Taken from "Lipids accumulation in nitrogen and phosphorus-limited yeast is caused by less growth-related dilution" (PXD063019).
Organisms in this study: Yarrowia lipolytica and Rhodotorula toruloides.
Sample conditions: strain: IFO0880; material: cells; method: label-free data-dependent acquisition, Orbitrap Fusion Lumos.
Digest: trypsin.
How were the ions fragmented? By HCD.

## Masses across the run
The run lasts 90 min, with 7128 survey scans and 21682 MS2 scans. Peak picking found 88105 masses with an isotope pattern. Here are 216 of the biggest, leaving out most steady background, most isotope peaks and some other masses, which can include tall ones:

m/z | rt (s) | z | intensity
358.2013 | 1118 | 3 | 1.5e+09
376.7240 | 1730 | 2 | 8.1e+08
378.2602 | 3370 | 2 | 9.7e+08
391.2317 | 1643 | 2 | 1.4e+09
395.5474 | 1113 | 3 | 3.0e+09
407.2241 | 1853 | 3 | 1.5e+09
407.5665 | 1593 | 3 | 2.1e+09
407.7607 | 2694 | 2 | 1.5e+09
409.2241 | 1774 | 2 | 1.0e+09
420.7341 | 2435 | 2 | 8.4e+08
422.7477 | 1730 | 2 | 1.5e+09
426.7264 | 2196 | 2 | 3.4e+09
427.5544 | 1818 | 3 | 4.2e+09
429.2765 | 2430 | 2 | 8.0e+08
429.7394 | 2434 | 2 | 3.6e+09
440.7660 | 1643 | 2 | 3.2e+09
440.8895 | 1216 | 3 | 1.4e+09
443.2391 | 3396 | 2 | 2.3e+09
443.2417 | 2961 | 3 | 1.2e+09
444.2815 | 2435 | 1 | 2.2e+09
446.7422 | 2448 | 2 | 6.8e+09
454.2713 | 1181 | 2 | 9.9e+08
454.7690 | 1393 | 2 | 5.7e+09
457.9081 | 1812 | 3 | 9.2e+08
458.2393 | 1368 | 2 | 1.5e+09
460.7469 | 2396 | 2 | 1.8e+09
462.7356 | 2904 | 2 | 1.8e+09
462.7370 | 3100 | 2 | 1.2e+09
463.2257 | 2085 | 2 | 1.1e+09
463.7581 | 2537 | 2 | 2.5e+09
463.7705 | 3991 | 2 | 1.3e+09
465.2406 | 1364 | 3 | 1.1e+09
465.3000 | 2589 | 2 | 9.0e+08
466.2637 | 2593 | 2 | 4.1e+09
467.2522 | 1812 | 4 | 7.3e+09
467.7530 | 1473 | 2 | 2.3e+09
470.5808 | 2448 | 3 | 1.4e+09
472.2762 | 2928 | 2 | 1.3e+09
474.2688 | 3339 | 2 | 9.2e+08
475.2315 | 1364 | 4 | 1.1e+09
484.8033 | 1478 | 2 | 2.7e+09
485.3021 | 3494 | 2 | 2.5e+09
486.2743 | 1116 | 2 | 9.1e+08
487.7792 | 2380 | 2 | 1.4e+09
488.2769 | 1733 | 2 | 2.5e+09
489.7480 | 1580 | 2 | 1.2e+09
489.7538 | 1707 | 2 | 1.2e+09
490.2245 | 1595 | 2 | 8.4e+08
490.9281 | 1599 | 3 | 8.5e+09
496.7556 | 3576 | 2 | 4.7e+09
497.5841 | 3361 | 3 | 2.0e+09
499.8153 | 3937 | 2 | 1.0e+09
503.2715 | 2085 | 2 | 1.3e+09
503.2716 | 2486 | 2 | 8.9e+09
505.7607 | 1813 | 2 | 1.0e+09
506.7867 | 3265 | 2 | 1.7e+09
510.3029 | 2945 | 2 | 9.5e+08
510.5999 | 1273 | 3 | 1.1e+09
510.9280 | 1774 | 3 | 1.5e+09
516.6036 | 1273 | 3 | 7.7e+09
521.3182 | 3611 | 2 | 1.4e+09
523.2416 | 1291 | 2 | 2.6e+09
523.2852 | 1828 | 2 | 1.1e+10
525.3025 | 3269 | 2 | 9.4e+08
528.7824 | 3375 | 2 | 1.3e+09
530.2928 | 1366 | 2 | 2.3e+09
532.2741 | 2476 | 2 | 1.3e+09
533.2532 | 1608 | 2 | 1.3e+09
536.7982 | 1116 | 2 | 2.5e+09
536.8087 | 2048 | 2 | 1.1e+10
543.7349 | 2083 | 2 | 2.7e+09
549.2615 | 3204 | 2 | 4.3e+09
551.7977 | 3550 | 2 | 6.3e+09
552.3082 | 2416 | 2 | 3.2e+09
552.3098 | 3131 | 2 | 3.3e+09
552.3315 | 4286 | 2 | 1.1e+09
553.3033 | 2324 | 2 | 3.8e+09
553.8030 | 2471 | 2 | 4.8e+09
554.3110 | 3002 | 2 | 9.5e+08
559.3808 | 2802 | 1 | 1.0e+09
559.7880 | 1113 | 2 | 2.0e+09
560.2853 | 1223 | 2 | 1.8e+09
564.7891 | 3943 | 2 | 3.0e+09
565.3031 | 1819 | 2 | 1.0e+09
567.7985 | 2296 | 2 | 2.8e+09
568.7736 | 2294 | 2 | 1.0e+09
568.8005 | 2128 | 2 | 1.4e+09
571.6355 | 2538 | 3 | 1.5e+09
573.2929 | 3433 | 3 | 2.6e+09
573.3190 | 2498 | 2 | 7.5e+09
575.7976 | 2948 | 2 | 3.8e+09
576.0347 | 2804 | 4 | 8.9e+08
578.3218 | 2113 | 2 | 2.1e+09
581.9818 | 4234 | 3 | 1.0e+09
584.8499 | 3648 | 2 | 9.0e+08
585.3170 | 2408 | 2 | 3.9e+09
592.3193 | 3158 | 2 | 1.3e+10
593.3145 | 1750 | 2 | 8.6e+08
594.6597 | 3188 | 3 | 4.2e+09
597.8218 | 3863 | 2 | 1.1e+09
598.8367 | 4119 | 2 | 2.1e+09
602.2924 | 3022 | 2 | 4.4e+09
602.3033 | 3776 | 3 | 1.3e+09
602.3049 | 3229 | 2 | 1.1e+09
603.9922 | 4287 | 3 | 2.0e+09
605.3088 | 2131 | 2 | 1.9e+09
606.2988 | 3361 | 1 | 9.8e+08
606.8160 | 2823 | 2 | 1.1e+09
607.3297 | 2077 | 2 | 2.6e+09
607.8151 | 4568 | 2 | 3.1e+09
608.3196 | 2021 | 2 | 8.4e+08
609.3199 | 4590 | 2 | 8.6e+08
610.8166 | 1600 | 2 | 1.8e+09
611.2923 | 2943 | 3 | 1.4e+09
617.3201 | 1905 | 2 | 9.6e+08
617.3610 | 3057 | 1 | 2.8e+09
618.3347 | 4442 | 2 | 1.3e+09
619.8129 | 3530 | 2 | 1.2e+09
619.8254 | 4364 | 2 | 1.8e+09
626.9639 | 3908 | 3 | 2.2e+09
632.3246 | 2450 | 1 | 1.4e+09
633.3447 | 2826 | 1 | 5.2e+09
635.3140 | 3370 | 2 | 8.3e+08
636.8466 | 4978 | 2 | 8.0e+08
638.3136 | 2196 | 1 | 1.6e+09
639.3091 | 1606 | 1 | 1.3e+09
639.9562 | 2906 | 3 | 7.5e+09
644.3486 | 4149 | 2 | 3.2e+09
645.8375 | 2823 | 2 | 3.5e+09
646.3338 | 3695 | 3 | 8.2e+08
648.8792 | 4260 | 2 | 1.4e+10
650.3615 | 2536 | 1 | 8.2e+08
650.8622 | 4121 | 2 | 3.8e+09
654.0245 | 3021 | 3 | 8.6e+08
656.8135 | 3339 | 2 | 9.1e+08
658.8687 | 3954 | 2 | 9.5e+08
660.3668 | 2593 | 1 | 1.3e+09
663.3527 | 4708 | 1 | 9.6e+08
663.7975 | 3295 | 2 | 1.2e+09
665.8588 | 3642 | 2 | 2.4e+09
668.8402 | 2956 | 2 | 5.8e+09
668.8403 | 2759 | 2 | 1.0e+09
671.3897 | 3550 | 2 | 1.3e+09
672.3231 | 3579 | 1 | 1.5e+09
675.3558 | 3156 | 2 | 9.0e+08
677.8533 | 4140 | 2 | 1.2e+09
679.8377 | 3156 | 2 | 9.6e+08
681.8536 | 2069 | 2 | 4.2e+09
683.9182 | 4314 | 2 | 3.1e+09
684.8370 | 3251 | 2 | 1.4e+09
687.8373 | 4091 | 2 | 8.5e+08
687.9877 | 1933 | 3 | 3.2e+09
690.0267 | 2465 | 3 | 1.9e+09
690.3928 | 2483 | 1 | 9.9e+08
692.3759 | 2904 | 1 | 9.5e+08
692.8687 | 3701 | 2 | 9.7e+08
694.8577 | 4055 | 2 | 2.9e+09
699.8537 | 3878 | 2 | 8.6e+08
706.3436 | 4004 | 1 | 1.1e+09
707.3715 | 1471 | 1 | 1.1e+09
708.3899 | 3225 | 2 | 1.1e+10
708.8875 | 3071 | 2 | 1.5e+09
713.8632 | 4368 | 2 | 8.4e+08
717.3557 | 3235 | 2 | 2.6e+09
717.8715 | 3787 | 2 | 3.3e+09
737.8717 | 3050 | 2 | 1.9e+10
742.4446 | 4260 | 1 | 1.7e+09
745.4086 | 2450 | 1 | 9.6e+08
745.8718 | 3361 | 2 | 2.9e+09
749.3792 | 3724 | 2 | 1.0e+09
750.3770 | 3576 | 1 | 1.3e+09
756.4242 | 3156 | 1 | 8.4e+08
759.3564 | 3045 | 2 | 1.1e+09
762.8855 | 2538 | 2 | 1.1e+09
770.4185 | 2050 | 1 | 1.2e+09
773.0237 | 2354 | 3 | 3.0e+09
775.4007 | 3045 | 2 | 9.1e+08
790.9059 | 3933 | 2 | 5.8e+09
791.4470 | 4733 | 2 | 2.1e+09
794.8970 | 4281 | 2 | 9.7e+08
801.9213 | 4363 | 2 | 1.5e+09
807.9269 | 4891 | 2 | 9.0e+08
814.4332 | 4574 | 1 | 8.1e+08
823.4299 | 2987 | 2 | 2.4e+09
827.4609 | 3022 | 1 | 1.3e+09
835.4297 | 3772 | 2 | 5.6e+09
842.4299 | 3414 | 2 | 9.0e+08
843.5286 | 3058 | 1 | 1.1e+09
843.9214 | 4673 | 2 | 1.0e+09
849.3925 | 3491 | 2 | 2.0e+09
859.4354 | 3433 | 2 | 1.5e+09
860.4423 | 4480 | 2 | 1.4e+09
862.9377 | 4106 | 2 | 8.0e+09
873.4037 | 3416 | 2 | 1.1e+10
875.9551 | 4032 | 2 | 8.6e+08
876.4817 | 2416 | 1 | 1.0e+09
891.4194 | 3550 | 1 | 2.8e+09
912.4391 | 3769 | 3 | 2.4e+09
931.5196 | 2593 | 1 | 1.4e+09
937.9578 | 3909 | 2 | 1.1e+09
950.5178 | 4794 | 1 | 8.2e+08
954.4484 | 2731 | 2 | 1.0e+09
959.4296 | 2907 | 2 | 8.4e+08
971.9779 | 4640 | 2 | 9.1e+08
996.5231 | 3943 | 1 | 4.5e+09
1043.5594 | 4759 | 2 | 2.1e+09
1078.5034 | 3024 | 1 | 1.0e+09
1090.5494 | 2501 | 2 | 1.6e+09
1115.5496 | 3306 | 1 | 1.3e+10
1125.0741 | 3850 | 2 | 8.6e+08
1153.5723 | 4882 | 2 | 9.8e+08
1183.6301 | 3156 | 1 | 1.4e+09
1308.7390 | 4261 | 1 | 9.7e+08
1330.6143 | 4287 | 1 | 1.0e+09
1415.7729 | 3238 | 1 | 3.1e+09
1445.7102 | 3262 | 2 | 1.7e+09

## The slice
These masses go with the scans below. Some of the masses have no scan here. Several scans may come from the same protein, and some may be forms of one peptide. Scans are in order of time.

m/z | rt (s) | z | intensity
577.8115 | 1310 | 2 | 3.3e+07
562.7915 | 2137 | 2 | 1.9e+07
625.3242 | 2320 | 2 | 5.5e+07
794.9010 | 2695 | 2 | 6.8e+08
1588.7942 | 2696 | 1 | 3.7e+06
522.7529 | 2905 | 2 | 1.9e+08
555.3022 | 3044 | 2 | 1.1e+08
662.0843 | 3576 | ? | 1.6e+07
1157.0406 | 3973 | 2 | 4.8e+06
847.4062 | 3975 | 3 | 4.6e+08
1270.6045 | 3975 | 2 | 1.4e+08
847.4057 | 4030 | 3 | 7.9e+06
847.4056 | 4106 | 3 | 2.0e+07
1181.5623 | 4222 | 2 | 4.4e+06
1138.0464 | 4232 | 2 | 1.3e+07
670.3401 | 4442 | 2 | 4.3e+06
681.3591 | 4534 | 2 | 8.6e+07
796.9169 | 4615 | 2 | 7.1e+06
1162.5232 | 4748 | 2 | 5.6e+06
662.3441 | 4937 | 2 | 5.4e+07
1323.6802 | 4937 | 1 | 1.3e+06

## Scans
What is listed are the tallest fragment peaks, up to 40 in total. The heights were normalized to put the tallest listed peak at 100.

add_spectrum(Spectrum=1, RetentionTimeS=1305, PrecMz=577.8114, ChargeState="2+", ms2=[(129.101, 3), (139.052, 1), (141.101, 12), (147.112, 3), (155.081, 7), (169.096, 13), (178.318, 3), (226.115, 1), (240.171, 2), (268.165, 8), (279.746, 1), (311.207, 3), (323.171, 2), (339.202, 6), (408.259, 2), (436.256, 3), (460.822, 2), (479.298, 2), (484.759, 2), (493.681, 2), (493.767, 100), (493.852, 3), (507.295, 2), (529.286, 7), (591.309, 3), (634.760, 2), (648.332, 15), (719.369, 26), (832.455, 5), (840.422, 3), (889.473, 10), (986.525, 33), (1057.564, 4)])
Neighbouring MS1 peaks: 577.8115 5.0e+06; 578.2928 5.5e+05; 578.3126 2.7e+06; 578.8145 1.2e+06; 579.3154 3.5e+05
Peak annotations:
147.11: y1
591.31: y6
648.33: y7
719.37: y8
832.46: y9
889.47: y10
986.53: y11
493.77: y11^2
1057.56: y12
529.29: y12^2
169.10: b2
323.17: b4
436.26: b5
507.30: b6
129.10: y1-18
484.76: y11-18^2
141.10: a2
408.26: a5
479.30: a6
155.08: int(PG)
268.17: int(PGI)
339.20: int(APGI)
Assignment: PAPGIAGGTSAQK (99%)
From: assimilatory sulfite reductase (NADPH) (AAT19DRAFT_10374, A0A2T0A0H7)

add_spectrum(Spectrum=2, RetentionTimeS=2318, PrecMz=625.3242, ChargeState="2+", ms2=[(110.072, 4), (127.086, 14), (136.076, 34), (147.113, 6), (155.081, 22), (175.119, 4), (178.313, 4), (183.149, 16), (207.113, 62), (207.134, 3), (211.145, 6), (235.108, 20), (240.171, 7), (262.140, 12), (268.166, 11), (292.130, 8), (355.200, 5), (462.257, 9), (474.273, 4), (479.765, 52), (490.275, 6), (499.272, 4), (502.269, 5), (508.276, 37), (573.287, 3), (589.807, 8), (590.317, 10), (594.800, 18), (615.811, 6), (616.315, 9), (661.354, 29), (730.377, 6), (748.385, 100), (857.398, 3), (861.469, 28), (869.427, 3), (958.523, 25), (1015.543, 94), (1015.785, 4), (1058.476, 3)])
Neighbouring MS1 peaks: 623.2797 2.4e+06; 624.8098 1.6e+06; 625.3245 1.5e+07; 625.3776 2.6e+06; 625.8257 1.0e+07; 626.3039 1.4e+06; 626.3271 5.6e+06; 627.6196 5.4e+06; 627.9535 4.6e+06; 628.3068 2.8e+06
Peak annotations:
147.11: y1
262.14: y2
462.26: y4
590.32: y5
661.35: y6
748.39: y7
861.47: y8
958.52: y9
479.77: y9^2
1015.54: y10
508.28: y10^2
589.81: y11^2
235.11: b2
292.13: b3
502.27: b5
573.29: y5-17
730.38: y7-18
499.27: y10-18^2
207.11: a2
474.27: a5
616.32: parent-18^2
127.09: int(GP-28)
155.08: int(GP)
183.15: int(PI-28)
211.15: int(PI)
268.17: int(GPI)
355.20: int(GPIS)
136.08: imm Y
Assignment: AYGPISAQTVDK (99%)
From: assimilatory sulfite reductase (NADPH) (AAT19DRAFT_10374, A0A2T0A0H7)

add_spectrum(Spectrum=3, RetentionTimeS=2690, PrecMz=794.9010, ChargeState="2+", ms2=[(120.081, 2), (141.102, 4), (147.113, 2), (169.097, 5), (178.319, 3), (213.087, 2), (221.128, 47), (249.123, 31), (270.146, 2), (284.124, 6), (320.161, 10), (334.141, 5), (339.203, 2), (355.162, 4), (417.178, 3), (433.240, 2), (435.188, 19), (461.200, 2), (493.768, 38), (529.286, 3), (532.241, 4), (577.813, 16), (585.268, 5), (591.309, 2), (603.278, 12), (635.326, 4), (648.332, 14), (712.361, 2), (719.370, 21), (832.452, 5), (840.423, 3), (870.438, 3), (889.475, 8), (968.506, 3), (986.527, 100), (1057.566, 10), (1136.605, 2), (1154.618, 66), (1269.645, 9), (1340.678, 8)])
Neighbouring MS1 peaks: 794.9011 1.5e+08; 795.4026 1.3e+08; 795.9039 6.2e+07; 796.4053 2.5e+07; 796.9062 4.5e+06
Relative to scan 1, the neutral mass is about 434.18 Da heavier. Recurring here: scan 1's y7, y8, y9, y10, y11, y11^2, y12 and y12^2. Moved by the same mass: scan 1's b2 to 603.28 (b6 here), b5 to 870.44 (b9 here).
Peak annotations:
147.11: y1
433.24: y4
591.31: y6
648.33: y7
719.37: y8
832.45: y9
889.48: y10
986.53: y11
493.77: y11^2
1057.57: y12
529.29: y12^2
1154.62: y13
577.81: y13^2
1269.65: y14
635.33: y14^2
1340.68: y15
249.12: b2
320.16: b3
435.19: b4
532.24: b5
603.28: b6
870.44: b9
1136.61: y13-18
417.18: b4-18
585.27: b6-18
221.13: a2
141.10: int(PA-28)
169.10: int(PA)
213.09: int(DP)
284.12: int(ADP)
334.14: int(FAD)
339.20: int(APGI)
355.16: int(ADPA)
120.08: imm F
Assignment: TFADPAPGIAGGTSAQK (99%)
From: assimilatory sulfite reductase (NADPH) (AAT19DRAFT_10374, A0A2T0A0H7)

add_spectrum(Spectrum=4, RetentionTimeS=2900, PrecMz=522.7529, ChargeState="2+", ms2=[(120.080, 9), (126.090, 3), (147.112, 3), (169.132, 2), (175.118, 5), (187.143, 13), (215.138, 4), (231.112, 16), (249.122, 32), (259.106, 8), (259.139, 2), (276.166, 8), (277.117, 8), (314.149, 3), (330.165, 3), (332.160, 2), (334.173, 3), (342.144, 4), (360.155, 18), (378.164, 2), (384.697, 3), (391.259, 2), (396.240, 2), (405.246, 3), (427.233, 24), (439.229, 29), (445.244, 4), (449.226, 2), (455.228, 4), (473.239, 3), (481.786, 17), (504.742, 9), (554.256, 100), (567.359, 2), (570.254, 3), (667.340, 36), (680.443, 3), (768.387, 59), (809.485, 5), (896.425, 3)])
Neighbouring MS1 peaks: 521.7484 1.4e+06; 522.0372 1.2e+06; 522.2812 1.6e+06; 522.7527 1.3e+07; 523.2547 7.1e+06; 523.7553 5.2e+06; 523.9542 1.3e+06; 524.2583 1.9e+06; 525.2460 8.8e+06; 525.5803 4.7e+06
Peak annotations:
175.12: y1
276.17: y2
439.23: y3
554.26: y4
667.34: y5
334.17: y5^2
768.39: y6
384.70: y6^2
277.12: b2
378.16: b3
259.14: y2-17
449.23: y7-18^2
259.11: b2-18
360.16: b3-18
473.24: b4-18
249.12: a2
187.14: int(TI-28)
215.14: int(TI)
330.17: int(TID)
120.08: imm F
Assignment: EFTIDYTR (99%)
From: RHTO0S02e15654g1_1 (RHTO0S_02e15654g, A0A061AIV6)

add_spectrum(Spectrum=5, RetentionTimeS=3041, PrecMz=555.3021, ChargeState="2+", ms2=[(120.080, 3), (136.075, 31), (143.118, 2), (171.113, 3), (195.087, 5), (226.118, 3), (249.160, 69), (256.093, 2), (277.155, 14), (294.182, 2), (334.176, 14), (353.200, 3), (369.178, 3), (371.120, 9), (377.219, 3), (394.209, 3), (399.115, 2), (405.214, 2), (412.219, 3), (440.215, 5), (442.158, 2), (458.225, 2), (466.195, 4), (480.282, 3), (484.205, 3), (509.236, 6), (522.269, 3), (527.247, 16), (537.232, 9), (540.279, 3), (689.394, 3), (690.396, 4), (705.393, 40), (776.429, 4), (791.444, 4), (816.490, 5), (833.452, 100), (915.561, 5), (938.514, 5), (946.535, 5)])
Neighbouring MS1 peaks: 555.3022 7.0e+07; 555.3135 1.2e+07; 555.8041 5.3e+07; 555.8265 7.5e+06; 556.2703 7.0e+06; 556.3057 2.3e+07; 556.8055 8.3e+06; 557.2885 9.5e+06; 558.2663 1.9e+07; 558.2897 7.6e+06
Peak annotations:
294.18: y2
480.28: y4
705.39: y6
353.20: y6^2
776.43: y7
833.45: y8
946.54: y9
277.16: b2
334.18: b3
405.21: b4
249.16: a2
377.22: a4
143.12: int(IG-28)
171.11: int(IG)
226.12: int(PQ)
412.22: int(PQSV)
120.08: imm F
136.08: imm Y
Assignment: YIGAPQSVFK (99%)
From: assimilatory sulfite reductase (NADPH) (AAT19DRAFT_10374, A0A2T0A0H7)

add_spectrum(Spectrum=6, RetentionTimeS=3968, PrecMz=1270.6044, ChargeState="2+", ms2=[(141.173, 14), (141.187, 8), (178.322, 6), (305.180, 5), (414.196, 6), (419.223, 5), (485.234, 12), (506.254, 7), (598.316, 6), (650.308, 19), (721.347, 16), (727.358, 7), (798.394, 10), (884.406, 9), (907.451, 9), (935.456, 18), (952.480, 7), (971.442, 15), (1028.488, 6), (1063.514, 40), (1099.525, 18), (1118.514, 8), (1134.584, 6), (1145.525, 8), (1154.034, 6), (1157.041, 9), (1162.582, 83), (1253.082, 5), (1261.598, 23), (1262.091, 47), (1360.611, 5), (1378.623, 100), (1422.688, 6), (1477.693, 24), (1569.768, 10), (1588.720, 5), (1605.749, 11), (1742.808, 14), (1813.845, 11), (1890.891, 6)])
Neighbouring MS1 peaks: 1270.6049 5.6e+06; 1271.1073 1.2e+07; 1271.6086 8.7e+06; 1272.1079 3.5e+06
Peak annotations:
305.18: y3
419.22: y4
506.25: y5
650.31: y7
721.35: y8
884.41: y9
971.44: y10
1118.51: y11
1378.62: y13
1477.69: y14
1605.75: y15
1742.81: y16
1813.85: y17
1028.49: y19^2
1099.53: y21^2
1157.04: y22^2
414.20: b4
485.23: b5
598.32: b6
727.36: b7
798.39: b8
935.46: b9
1063.51: b10
1162.58: b11
1422.69: b13
1569.77: b14
1890.89: b17
1154.03: b22^2
1360.61: y13-18
1588.72: y15-17
1145.53: b22-17^2
1134.58: a11
1261.60: parent-18^2
1262.09: parent-17^2
Assignment: NLDAALEAHQVPYFSYAGSSNASK (99%)
From: assimilatory sulfite reductase (NADPH) (AAT19DRAFT_10374, A0A2T0A0H7)

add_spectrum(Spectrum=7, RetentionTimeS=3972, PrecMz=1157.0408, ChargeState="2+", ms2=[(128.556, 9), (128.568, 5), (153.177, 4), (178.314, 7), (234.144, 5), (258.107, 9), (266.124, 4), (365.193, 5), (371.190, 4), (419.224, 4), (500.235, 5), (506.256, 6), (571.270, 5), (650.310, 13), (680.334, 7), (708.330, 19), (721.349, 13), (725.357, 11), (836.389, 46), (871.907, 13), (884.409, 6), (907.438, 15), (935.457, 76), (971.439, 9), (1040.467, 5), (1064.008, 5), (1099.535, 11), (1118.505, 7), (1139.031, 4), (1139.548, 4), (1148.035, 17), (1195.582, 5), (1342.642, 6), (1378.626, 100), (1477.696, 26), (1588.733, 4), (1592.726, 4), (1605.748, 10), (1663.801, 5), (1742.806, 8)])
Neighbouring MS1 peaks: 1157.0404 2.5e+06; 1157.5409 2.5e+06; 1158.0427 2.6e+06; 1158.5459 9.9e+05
Compared with scan 6, the neutral mass is about 227.13 Da lighter. The peaks in common include that scan's y9, y10, y11, y13, y14, y15, y16 and y21^2. Moved by the same mass: scan 6's b5 to 258.11 (b3 here), b6 to 371.19 (b4 here), b7 to 500.24 (b5 here), b8 to 571.27 (b6 here), b9 to 708.33 (b7 here).
Peak annotations:
234.14: y2
419.22: y4
506.26: y5
650.31: y7
721.35: y8
884.41: y9
971.44: y10
1118.51: y11
1378.63: y13
1477.70: y14
1605.75: y15
1742.81: y16
871.91: y16^2
907.44: y17^2
1064.01: y20^2
1099.54: y21^2
258.11: b3
371.19: b4
500.24: b5
571.27: b6
708.33: b7
836.39: b8
935.46: b9
1195.58: b11
1342.64: b12
1592.73: b14
1040.47: b20^2
1588.73: y15-17
680.33: a7
1148.04: parent-18^2
266.12: int(HQ)
365.19: int(HQV)
Assignment: DAALEAHQVPYFSYAGSSNASK (99%)
From: assimilatory sulfite reductase (NADPH) (AAT19DRAFT_10374, A0A2T0A0H7)

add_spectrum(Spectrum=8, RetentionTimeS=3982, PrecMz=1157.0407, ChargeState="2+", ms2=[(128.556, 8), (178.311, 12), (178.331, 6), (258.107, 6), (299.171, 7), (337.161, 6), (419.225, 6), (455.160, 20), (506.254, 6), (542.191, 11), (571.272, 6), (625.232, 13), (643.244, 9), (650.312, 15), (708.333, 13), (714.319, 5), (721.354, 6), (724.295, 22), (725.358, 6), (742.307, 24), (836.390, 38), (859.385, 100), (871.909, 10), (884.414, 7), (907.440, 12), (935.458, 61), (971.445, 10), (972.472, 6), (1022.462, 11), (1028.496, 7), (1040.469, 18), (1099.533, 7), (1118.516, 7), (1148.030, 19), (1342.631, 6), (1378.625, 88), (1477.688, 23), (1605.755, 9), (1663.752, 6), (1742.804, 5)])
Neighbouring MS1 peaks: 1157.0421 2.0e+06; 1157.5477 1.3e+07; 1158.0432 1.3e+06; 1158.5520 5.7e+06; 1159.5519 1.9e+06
Same precursor as scan 7 and at about the same time. Recurring here: that scan's y11, y13, y14, y15, y16, y16^2, y17^2 and y21^2.
Peak annotations:
419.23: y4
506.25: y5
650.31: y7
721.35: y8
884.41: y9
971.45: y10
1118.52: y11
1378.63: y13
1477.69: y14
1605.76: y15
1742.80: y16
871.91: y16^2
907.44: y17^2
1028.50: y19^2
1099.53: y21^2
258.11: b3
571.27: b6
708.33: b7
836.39: b8
935.46: b9
1342.63: b12
1663.75: b15
1040.47: b20^2
1148.03: parent-18^2
337.16: int(AHQ)
Assignment: DAALEAHQVPYFSYAGSSNASK (99%)
From: assimilatory sulfite reductase (NADPH) (AAT19DRAFT_10374, A0A2T0A0H7)

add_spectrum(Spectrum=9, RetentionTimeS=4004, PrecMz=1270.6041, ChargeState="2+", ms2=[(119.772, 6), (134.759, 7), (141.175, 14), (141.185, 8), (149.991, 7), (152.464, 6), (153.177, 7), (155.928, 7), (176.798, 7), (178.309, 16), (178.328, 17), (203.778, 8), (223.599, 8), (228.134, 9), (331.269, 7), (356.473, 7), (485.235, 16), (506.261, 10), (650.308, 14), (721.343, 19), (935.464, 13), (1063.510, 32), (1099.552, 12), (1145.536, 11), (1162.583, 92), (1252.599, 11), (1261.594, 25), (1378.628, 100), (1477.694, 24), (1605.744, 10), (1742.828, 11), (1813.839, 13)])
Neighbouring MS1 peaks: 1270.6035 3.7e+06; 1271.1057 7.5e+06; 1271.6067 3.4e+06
Same precursor as scan 6. The peaks in common include that scan's y5, y7, y8, y13, y14, y15, y16 and y17.
Peak annotations:
506.26: y5
650.31: y7
721.34: y8
1378.63: y13
1477.69: y14
1605.74: y15
1742.83: y16
1813.84: y17
228.13: b2
485.24: b5
935.46: b9
1063.51: b10
1162.58: b11
1145.54: b11-17
1261.59: parent-18^2
Assignment: NLDAALEAHQVPYFSYAGSSNASK (90%)
From: assimilatory sulfite reductase (NADPH) (AAT19DRAFT_10374, A0A2T0A0H7)

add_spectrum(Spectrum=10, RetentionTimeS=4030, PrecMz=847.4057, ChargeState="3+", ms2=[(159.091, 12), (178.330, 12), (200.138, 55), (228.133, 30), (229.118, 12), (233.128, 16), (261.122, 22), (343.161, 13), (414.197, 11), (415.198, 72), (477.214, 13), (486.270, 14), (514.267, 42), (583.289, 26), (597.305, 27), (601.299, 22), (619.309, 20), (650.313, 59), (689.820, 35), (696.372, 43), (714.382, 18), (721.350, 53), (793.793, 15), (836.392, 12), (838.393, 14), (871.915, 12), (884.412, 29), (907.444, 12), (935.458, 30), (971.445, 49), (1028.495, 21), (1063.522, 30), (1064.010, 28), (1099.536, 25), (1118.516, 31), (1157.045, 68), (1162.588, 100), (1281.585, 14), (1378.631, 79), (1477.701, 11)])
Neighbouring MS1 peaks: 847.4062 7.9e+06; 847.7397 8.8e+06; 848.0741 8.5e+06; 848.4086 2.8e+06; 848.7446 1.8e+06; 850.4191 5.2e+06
Same neutral mass as scan 6, in a different charge state. Shared peaks include scan 6's y9, y10, y11, y13, y14, y19^2, y21^2 and y22^2.
Peak annotations:
650.31: y7
721.35: y8
884.41: y9
971.45: y10
1118.52: y11
1281.59: y12
1378.63: y13
689.82: y13^2
1477.70: y14
871.92: y16^2
1028.50: y19^2
1064.01: y20^2
1099.54: y21^2
1157.05: y22^2
228.13: b2
343.16: b3
414.20: b4
935.46: b9
1063.52: b10
1162.59: b11
200.14: a2
229.12: int(LD)
233.13: int(PY-28)
261.12: int(PY)
Assignment: NLDAALEAHQVPYFSYAGSSNASK (99%)
From: assimilatory sulfite reductase (NADPH) (AAT19DRAFT_10374, A0A2T0A0H7)

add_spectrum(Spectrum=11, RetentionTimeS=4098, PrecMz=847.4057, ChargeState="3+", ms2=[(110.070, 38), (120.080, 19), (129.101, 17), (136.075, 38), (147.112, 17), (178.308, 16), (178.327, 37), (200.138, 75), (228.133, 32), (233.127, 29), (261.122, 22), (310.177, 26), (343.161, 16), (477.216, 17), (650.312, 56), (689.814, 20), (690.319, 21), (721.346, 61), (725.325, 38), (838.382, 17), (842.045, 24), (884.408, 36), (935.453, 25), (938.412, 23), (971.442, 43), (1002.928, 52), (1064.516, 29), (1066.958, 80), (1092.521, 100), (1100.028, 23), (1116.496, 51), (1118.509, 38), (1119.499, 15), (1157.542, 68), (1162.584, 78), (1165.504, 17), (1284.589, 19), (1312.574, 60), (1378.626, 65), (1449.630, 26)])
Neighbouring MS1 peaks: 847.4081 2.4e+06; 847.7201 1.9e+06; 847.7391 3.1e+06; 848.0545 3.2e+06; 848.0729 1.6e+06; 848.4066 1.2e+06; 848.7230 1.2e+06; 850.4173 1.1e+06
Same precursor as scan 10. Recurring here: that scan's b11, y7, y8, y9, y10, y11, y13 and y13^2.
Peak annotations:
147.11: y1
650.31: y7
721.35: y8
884.41: y9
971.44: y10
1118.51: y11
1378.63: y13
689.81: y13^2
228.13: b2
343.16: b3
935.45: b9
1162.58: b11
129.10: y1-18
477.22: y10-18^2
200.14: a2
233.13: int(PY-28)
261.12: int(PY)
110.07: imm H
120.08: imm F
136.08: imm Y
690.32: y13^2 13C
Assignment: NLDAALEAHQVPYFSYAGSSNASK (90%)
From: assimilatory sulfite reductase (NADPH) (AAT19DRAFT_10374, A0A2T0A0H7)

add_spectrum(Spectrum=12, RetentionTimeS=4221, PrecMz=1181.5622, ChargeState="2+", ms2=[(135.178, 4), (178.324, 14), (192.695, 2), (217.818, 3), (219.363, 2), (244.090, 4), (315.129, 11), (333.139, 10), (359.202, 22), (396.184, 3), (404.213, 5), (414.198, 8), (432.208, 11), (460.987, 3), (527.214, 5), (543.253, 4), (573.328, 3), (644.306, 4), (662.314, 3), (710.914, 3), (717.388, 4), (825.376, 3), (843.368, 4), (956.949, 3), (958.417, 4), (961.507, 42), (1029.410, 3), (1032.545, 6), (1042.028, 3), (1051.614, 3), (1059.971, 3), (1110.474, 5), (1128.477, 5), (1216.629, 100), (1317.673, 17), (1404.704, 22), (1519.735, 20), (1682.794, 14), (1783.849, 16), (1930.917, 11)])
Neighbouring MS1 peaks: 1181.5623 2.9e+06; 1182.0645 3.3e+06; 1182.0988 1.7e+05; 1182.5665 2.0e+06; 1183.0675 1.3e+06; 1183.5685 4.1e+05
Peak annotations:
359.20: y3
573.33: y5
717.39: y7
961.51: y9
1032.55: y10
1216.63: y12
1317.67: y13
1404.70: y14
1519.74: y15
1682.79: y16
1783.85: y17
1930.92: y18
333.14: b4
432.21: b5
958.42: b9
956.95: y18-18^2
244.09: b3-18
315.13: b4-18
414.20: b5-18
662.31: b7-18
825.38: b8-18
1128.48: b11-18
404.21: a5
527.21: int(FTYD)
Assignment: SSSAVFTYDSTPSAPFGSTLPSR (99%)
From: assimilatory sulfite reductase (NADPH) (AAT19DRAFT_10374, A0A2T0A0H7)

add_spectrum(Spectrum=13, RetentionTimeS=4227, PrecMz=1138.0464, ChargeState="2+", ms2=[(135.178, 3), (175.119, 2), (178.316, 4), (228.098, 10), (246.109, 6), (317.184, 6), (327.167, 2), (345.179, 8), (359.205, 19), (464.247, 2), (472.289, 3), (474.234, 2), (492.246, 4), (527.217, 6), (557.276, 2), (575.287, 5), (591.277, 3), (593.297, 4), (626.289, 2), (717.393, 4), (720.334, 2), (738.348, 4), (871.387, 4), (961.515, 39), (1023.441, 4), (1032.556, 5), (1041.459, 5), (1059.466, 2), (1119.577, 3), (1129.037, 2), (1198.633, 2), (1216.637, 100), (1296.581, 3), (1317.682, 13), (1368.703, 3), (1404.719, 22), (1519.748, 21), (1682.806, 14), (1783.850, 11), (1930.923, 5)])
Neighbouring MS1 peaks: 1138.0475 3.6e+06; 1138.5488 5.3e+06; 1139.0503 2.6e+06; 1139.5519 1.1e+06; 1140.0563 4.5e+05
Against scan 12, this peptide measures about 87.03 Da lighter. Shared peaks include that scan's y10, y12, y13, y14, y15, y16, y17 and y18. Shifted by that mass: that scan's b4 to 246.11 (b3 here), b5 to 345.18 (b4 here), b9 to 871.39 (b8 here).
Peak annotations:
175.12: y1
359.21: y3
472.29: y4
717.39: y7
961.52: y9
1032.56: y10
1119.58: y11
1216.64: y12
1317.68: y13
1404.72: y14
1519.75: y15
1682.81: y16
1783.85: y17
1930.92: y18
246.11: b3
345.18: b4
492.25: b5
593.30: b6
871.39: b8
1059.47: b10
1198.63: y12-18
228.10: b3-18
327.17: b4-18
474.23: b5-18
575.29: b6-18
738.35: b7-18
1041.46: b10-18
1296.58: b13-18
317.18: a4
1129.04: parent-18^2
527.22: int(FTYD)
557.28: int(PSAPFG)
Assignment: SSAVFTYDSTPSAPFGSTLPSR (99%)
From: assimilatory sulfite reductase (NADPH) (AAT19DRAFT_10374, A0A2T0A0H7)

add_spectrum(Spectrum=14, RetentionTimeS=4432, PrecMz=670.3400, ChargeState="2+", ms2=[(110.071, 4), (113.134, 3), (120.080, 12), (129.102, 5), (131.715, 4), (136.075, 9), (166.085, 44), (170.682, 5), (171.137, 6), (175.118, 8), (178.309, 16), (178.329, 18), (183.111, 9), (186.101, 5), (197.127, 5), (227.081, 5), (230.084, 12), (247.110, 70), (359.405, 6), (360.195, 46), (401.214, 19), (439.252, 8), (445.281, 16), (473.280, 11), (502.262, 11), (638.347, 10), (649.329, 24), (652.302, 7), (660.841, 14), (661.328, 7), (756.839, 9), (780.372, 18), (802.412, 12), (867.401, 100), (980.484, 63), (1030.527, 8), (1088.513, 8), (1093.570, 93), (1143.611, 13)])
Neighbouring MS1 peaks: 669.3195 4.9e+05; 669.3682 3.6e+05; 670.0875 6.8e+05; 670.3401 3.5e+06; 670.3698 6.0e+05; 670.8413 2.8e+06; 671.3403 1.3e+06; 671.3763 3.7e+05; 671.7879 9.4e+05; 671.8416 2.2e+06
Peak annotations:
175.12: y1
401.21: y3
502.26: y4
649.33: y5
780.37: y6
867.40: y7
980.48: y8
1093.57: y9
247.11: b2
360.20: b3
473.28: b4
183.11: b2-64
445.28: a4
661.33: parent-18^2
120.08: imm F
Assignment: VM(+15.99)IISMFTPER (99%)
From: BY PROTMAP: gi|342319138|gb|EGU11089.1| purine nucleoside permease [Rhodotorula glutinis ATCC 204091] (FGENESH: predicted gene_3.10, A0A0K3CA02)

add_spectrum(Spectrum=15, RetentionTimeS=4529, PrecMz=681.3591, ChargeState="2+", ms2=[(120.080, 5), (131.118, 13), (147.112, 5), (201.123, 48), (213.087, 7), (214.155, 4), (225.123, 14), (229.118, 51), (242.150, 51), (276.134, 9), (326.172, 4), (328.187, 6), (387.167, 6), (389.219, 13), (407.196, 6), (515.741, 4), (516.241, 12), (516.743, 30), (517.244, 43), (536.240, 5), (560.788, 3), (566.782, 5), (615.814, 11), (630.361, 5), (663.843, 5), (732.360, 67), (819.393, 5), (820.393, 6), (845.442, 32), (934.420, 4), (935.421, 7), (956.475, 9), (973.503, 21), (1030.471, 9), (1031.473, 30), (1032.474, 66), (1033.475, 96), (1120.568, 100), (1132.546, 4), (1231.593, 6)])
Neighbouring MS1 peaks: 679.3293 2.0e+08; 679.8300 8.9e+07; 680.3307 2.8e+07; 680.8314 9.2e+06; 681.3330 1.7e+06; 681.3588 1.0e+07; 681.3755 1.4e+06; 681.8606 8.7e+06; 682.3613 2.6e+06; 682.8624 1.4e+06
Peak annotations:
147.11: y1
407.20: y3
536.24: y4
732.36: y6
845.44: y7
973.50: y8
1120.57: y9
560.79: y9^2
242.15: b2
389.22: b3
630.36: b5
956.48: y8-17
1231.59: y10-17
615.81: y10-18^2
225.12: b2-17
214.16: a2
201.12: int(VE-28)
229.12: int(VE)
276.13: int(QF)
326.17: int(PVE)
120.08: imm F
Assignment: LQFQLPVEMEK (99%)
From: RHTO0S02e15654g1_1 (RHTO0S_02e15654g, A0A061AIV6)

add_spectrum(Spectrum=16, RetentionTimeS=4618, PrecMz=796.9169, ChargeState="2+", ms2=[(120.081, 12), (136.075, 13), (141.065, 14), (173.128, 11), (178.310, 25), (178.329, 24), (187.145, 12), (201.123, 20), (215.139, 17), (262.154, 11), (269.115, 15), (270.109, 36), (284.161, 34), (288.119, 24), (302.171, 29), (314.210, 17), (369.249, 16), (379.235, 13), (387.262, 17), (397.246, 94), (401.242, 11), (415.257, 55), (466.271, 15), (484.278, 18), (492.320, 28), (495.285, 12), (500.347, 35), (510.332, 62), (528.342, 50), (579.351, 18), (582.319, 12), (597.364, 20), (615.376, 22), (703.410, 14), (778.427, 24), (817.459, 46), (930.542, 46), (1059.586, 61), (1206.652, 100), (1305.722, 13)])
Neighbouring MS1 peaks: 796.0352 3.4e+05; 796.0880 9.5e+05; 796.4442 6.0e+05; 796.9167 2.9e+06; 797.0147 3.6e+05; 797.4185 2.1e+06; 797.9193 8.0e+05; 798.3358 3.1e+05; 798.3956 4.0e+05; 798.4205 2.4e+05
Peak annotations:
262.15: y2
703.41: y6
817.46: y7
930.54: y8
1059.59: y9
1206.65: y10
1305.72: y11
288.12: b3
141.07: b2-18
270.11: b3-18
314.21: int(LLS)
120.08: imm F
Assignment: GTEVFELNTNLLSR (99%)
From: BY PROTMAP: gi|342319138|gb|EGU11089.1| purine nucleoside permease [Rhodotorula glutinis ATCC 204091] (FGENESH: predicted gene_3.10, A0A0K3CA02)

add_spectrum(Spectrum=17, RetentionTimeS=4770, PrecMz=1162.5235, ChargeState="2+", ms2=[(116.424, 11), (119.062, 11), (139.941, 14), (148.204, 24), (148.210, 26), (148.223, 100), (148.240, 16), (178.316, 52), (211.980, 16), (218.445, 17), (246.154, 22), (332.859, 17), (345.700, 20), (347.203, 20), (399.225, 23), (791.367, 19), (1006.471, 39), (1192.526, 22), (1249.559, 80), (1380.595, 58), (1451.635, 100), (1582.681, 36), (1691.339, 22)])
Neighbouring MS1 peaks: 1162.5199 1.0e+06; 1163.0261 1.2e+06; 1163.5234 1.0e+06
Peak annotations:
246.15: y2
347.20: y3
791.37: y6
1192.53: y9
1249.56: y10
1380.60: y11
1451.64: y12
1582.68: y13
Assignment: LQGDLNTMAMGWTNEEWTAR (90%)
From: DUF7082 domain-containing protein (AAT19DRAFT_11401, A0A2S9ZWN6)

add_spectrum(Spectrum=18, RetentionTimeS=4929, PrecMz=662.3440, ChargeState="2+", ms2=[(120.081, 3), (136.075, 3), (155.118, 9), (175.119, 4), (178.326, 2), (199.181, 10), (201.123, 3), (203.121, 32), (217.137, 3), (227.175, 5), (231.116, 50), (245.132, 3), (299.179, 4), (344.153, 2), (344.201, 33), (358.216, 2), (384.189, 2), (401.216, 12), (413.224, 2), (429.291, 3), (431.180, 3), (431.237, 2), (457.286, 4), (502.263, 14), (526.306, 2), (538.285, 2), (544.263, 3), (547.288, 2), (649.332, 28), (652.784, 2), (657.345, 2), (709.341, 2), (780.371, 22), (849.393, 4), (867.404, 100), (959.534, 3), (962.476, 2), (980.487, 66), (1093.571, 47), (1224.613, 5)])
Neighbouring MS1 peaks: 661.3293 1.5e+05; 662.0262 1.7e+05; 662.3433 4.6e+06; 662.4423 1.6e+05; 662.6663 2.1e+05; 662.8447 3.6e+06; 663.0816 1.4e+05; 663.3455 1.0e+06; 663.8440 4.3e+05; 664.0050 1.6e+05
Relative to scan 14, this peptide measures about 15.99 Da lighter. Recurring here: that scan's y1, y3, y4, y5, y6, y7, y8 and y9. Shifted by that mass: that scan's b2 to 231.12, b3 to 344.20, b4 to 457.29.
Peak annotations:
175.12: y1
401.22: y3
502.26: y4
649.33: y5
780.37: y6
867.40: y7
980.49: y8
1093.57: y9
547.29: y9^2
1224.61: y10
231.12: b2
344.20: b3
457.29: b4
384.19: y3-17
849.39: y7-18
962.48: y8-18
538.29: y9-18^2
526.31: b5-18
657.35: b6-18
203.12: a2
429.29: a4
199.18: int(II-28)
201.12: int(IS)
217.14: int(MI-28)
227.18: int(II)
245.13: int(MI)
358.22: int(MII)
120.08: imm F
Assignment: VMIISMFTPER (99%)
From: BY PROTMAP: gi|342319138|gb|EGU11089.1| purine nucleoside permease [Rhodotorula glutinis ATCC 204091] (FGENESH: predicted gene_3.10, A0A0K3CA02)

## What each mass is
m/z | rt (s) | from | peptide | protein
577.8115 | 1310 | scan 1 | PAPGIAGGTSAQK | assimilatory sulfite reductase (NADPH) (A0A2T0A0H7)
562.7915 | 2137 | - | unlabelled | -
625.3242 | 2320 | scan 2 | AYGPISAQTVDK | assimilatory sulfite reductase (NADPH) (A0A2T0A0H7)
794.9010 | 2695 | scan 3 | TFADPAPGIAGGTSAQK | assimilatory sulfite reductase (NADPH) (A0A2T0A0H7)
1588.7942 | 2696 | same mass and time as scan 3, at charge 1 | TFADPAPGIAGGTSAQK | assimilatory sulfite reductase (NADPH) (A0A2T0A0H7)
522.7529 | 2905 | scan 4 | EFTIDYTR | RHTO0S02e15654g1_1 (A0A061AIV6)
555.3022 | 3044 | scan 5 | YIGAPQSVFK | assimilatory sulfite reductase (NADPH) (A0A2T0A0H7)
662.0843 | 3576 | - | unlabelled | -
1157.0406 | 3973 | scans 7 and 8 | DAALEAHQVPYFSYAGSSNASK | assimilatory sulfite reductase (NADPH) (A0A2T0A0H7)
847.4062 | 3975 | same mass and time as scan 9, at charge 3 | NLDAALEAHQVPYFSYAGSSNASK | assimilatory sulfite reductase (NADPH) (A0A2T0A0H7)
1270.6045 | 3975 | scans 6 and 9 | NLDAALEAHQVPYFSYAGSSNASK | assimilatory sulfite reductase (NADPH) (A0A2T0A0H7)
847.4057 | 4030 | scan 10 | NLDAALEAHQVPYFSYAGSSNASK | assimilatory sulfite reductase (NADPH) (A0A2T0A0H7)
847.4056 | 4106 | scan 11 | NLDAALEAHQVPYFSYAGSSNASK | assimilatory sulfite reductase (NADPH) (A0A2T0A0H7)
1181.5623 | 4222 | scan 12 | SSSAVFTYDSTPSAPFGSTLPSR | assimilatory sulfite reductase (NADPH) (A0A2T0A0H7)
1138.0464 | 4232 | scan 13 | SSAVFTYDSTPSAPFGSTLPSR | assimilatory sulfite reductase (NADPH) (A0A2T0A0H7)
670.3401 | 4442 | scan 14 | VM(+15.99)IISMFTPER | BY PROTMAP: gi|342319138|gb|EGU11089.1| purine nucleoside permease [Rhodotorula glutinis ATCC 204091] (A0A0K3CA02)
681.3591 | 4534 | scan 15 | LQFQLPVEMEK | RHTO0S02e15654g1_1 (A0A061AIV6)
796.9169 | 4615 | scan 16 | GTEVFELNTNLLSR | BY PROTMAP: gi|342319138|gb|EGU11089.1| purine nucleoside permease [Rhodotorula glutinis ATCC 204091] (A0A0K3CA02)
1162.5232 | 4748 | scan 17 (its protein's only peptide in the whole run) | LQGDLNTMAMGWTNEEWTAR | DUF7082 domain-containing protein (A0A2S9ZWN6) (rests on one peptide)
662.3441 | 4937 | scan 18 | VMIISMFTPER | BY PROTMAP: gi|342319138|gb|EGU11089.1| purine nucleoside permease [Rhodotorula glutinis ATCC 204091] (A0A0K3CA02)
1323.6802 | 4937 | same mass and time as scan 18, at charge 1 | VMIISMFTPER | BY PROTMAP: gi|342319138|gb|EGU11089.1| purine nucleoside permease [Rhodotorula glutinis ATCC 204091] (A0A0K3CA02)

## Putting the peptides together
- Scans 1, 2, 3, 5, 6, 7, 8, 9, 10, 11, 12 and 13: 8 peptides of assimilatory sulfite reductase (NADPH) (AAT19DRAFT_10374, A0A2T0A0H7). These scans cover residues 64-86, 254-277, 480-501 and 649-665 of its 1427 residues.
- Scans 4 and 15: 2 peptides of RHTO0S02e15654g1_1 (RHTO0S_02e15654g, A0A061AIV6). These scans cover residues 79-86 and 137-147 of its 392 residues.
- Scans 14, 16 and 18: 2 peptides of BY PROTMAP: gi|342319138|gb|EGU11089.1| purine nucleoside permease [Rhodotorula glutinis ATCC 204091] (FGENESH: predicted gene_3.10, A0A0K3CA02). These scans cover residues 47-57 and 197-210 of its 407 residues.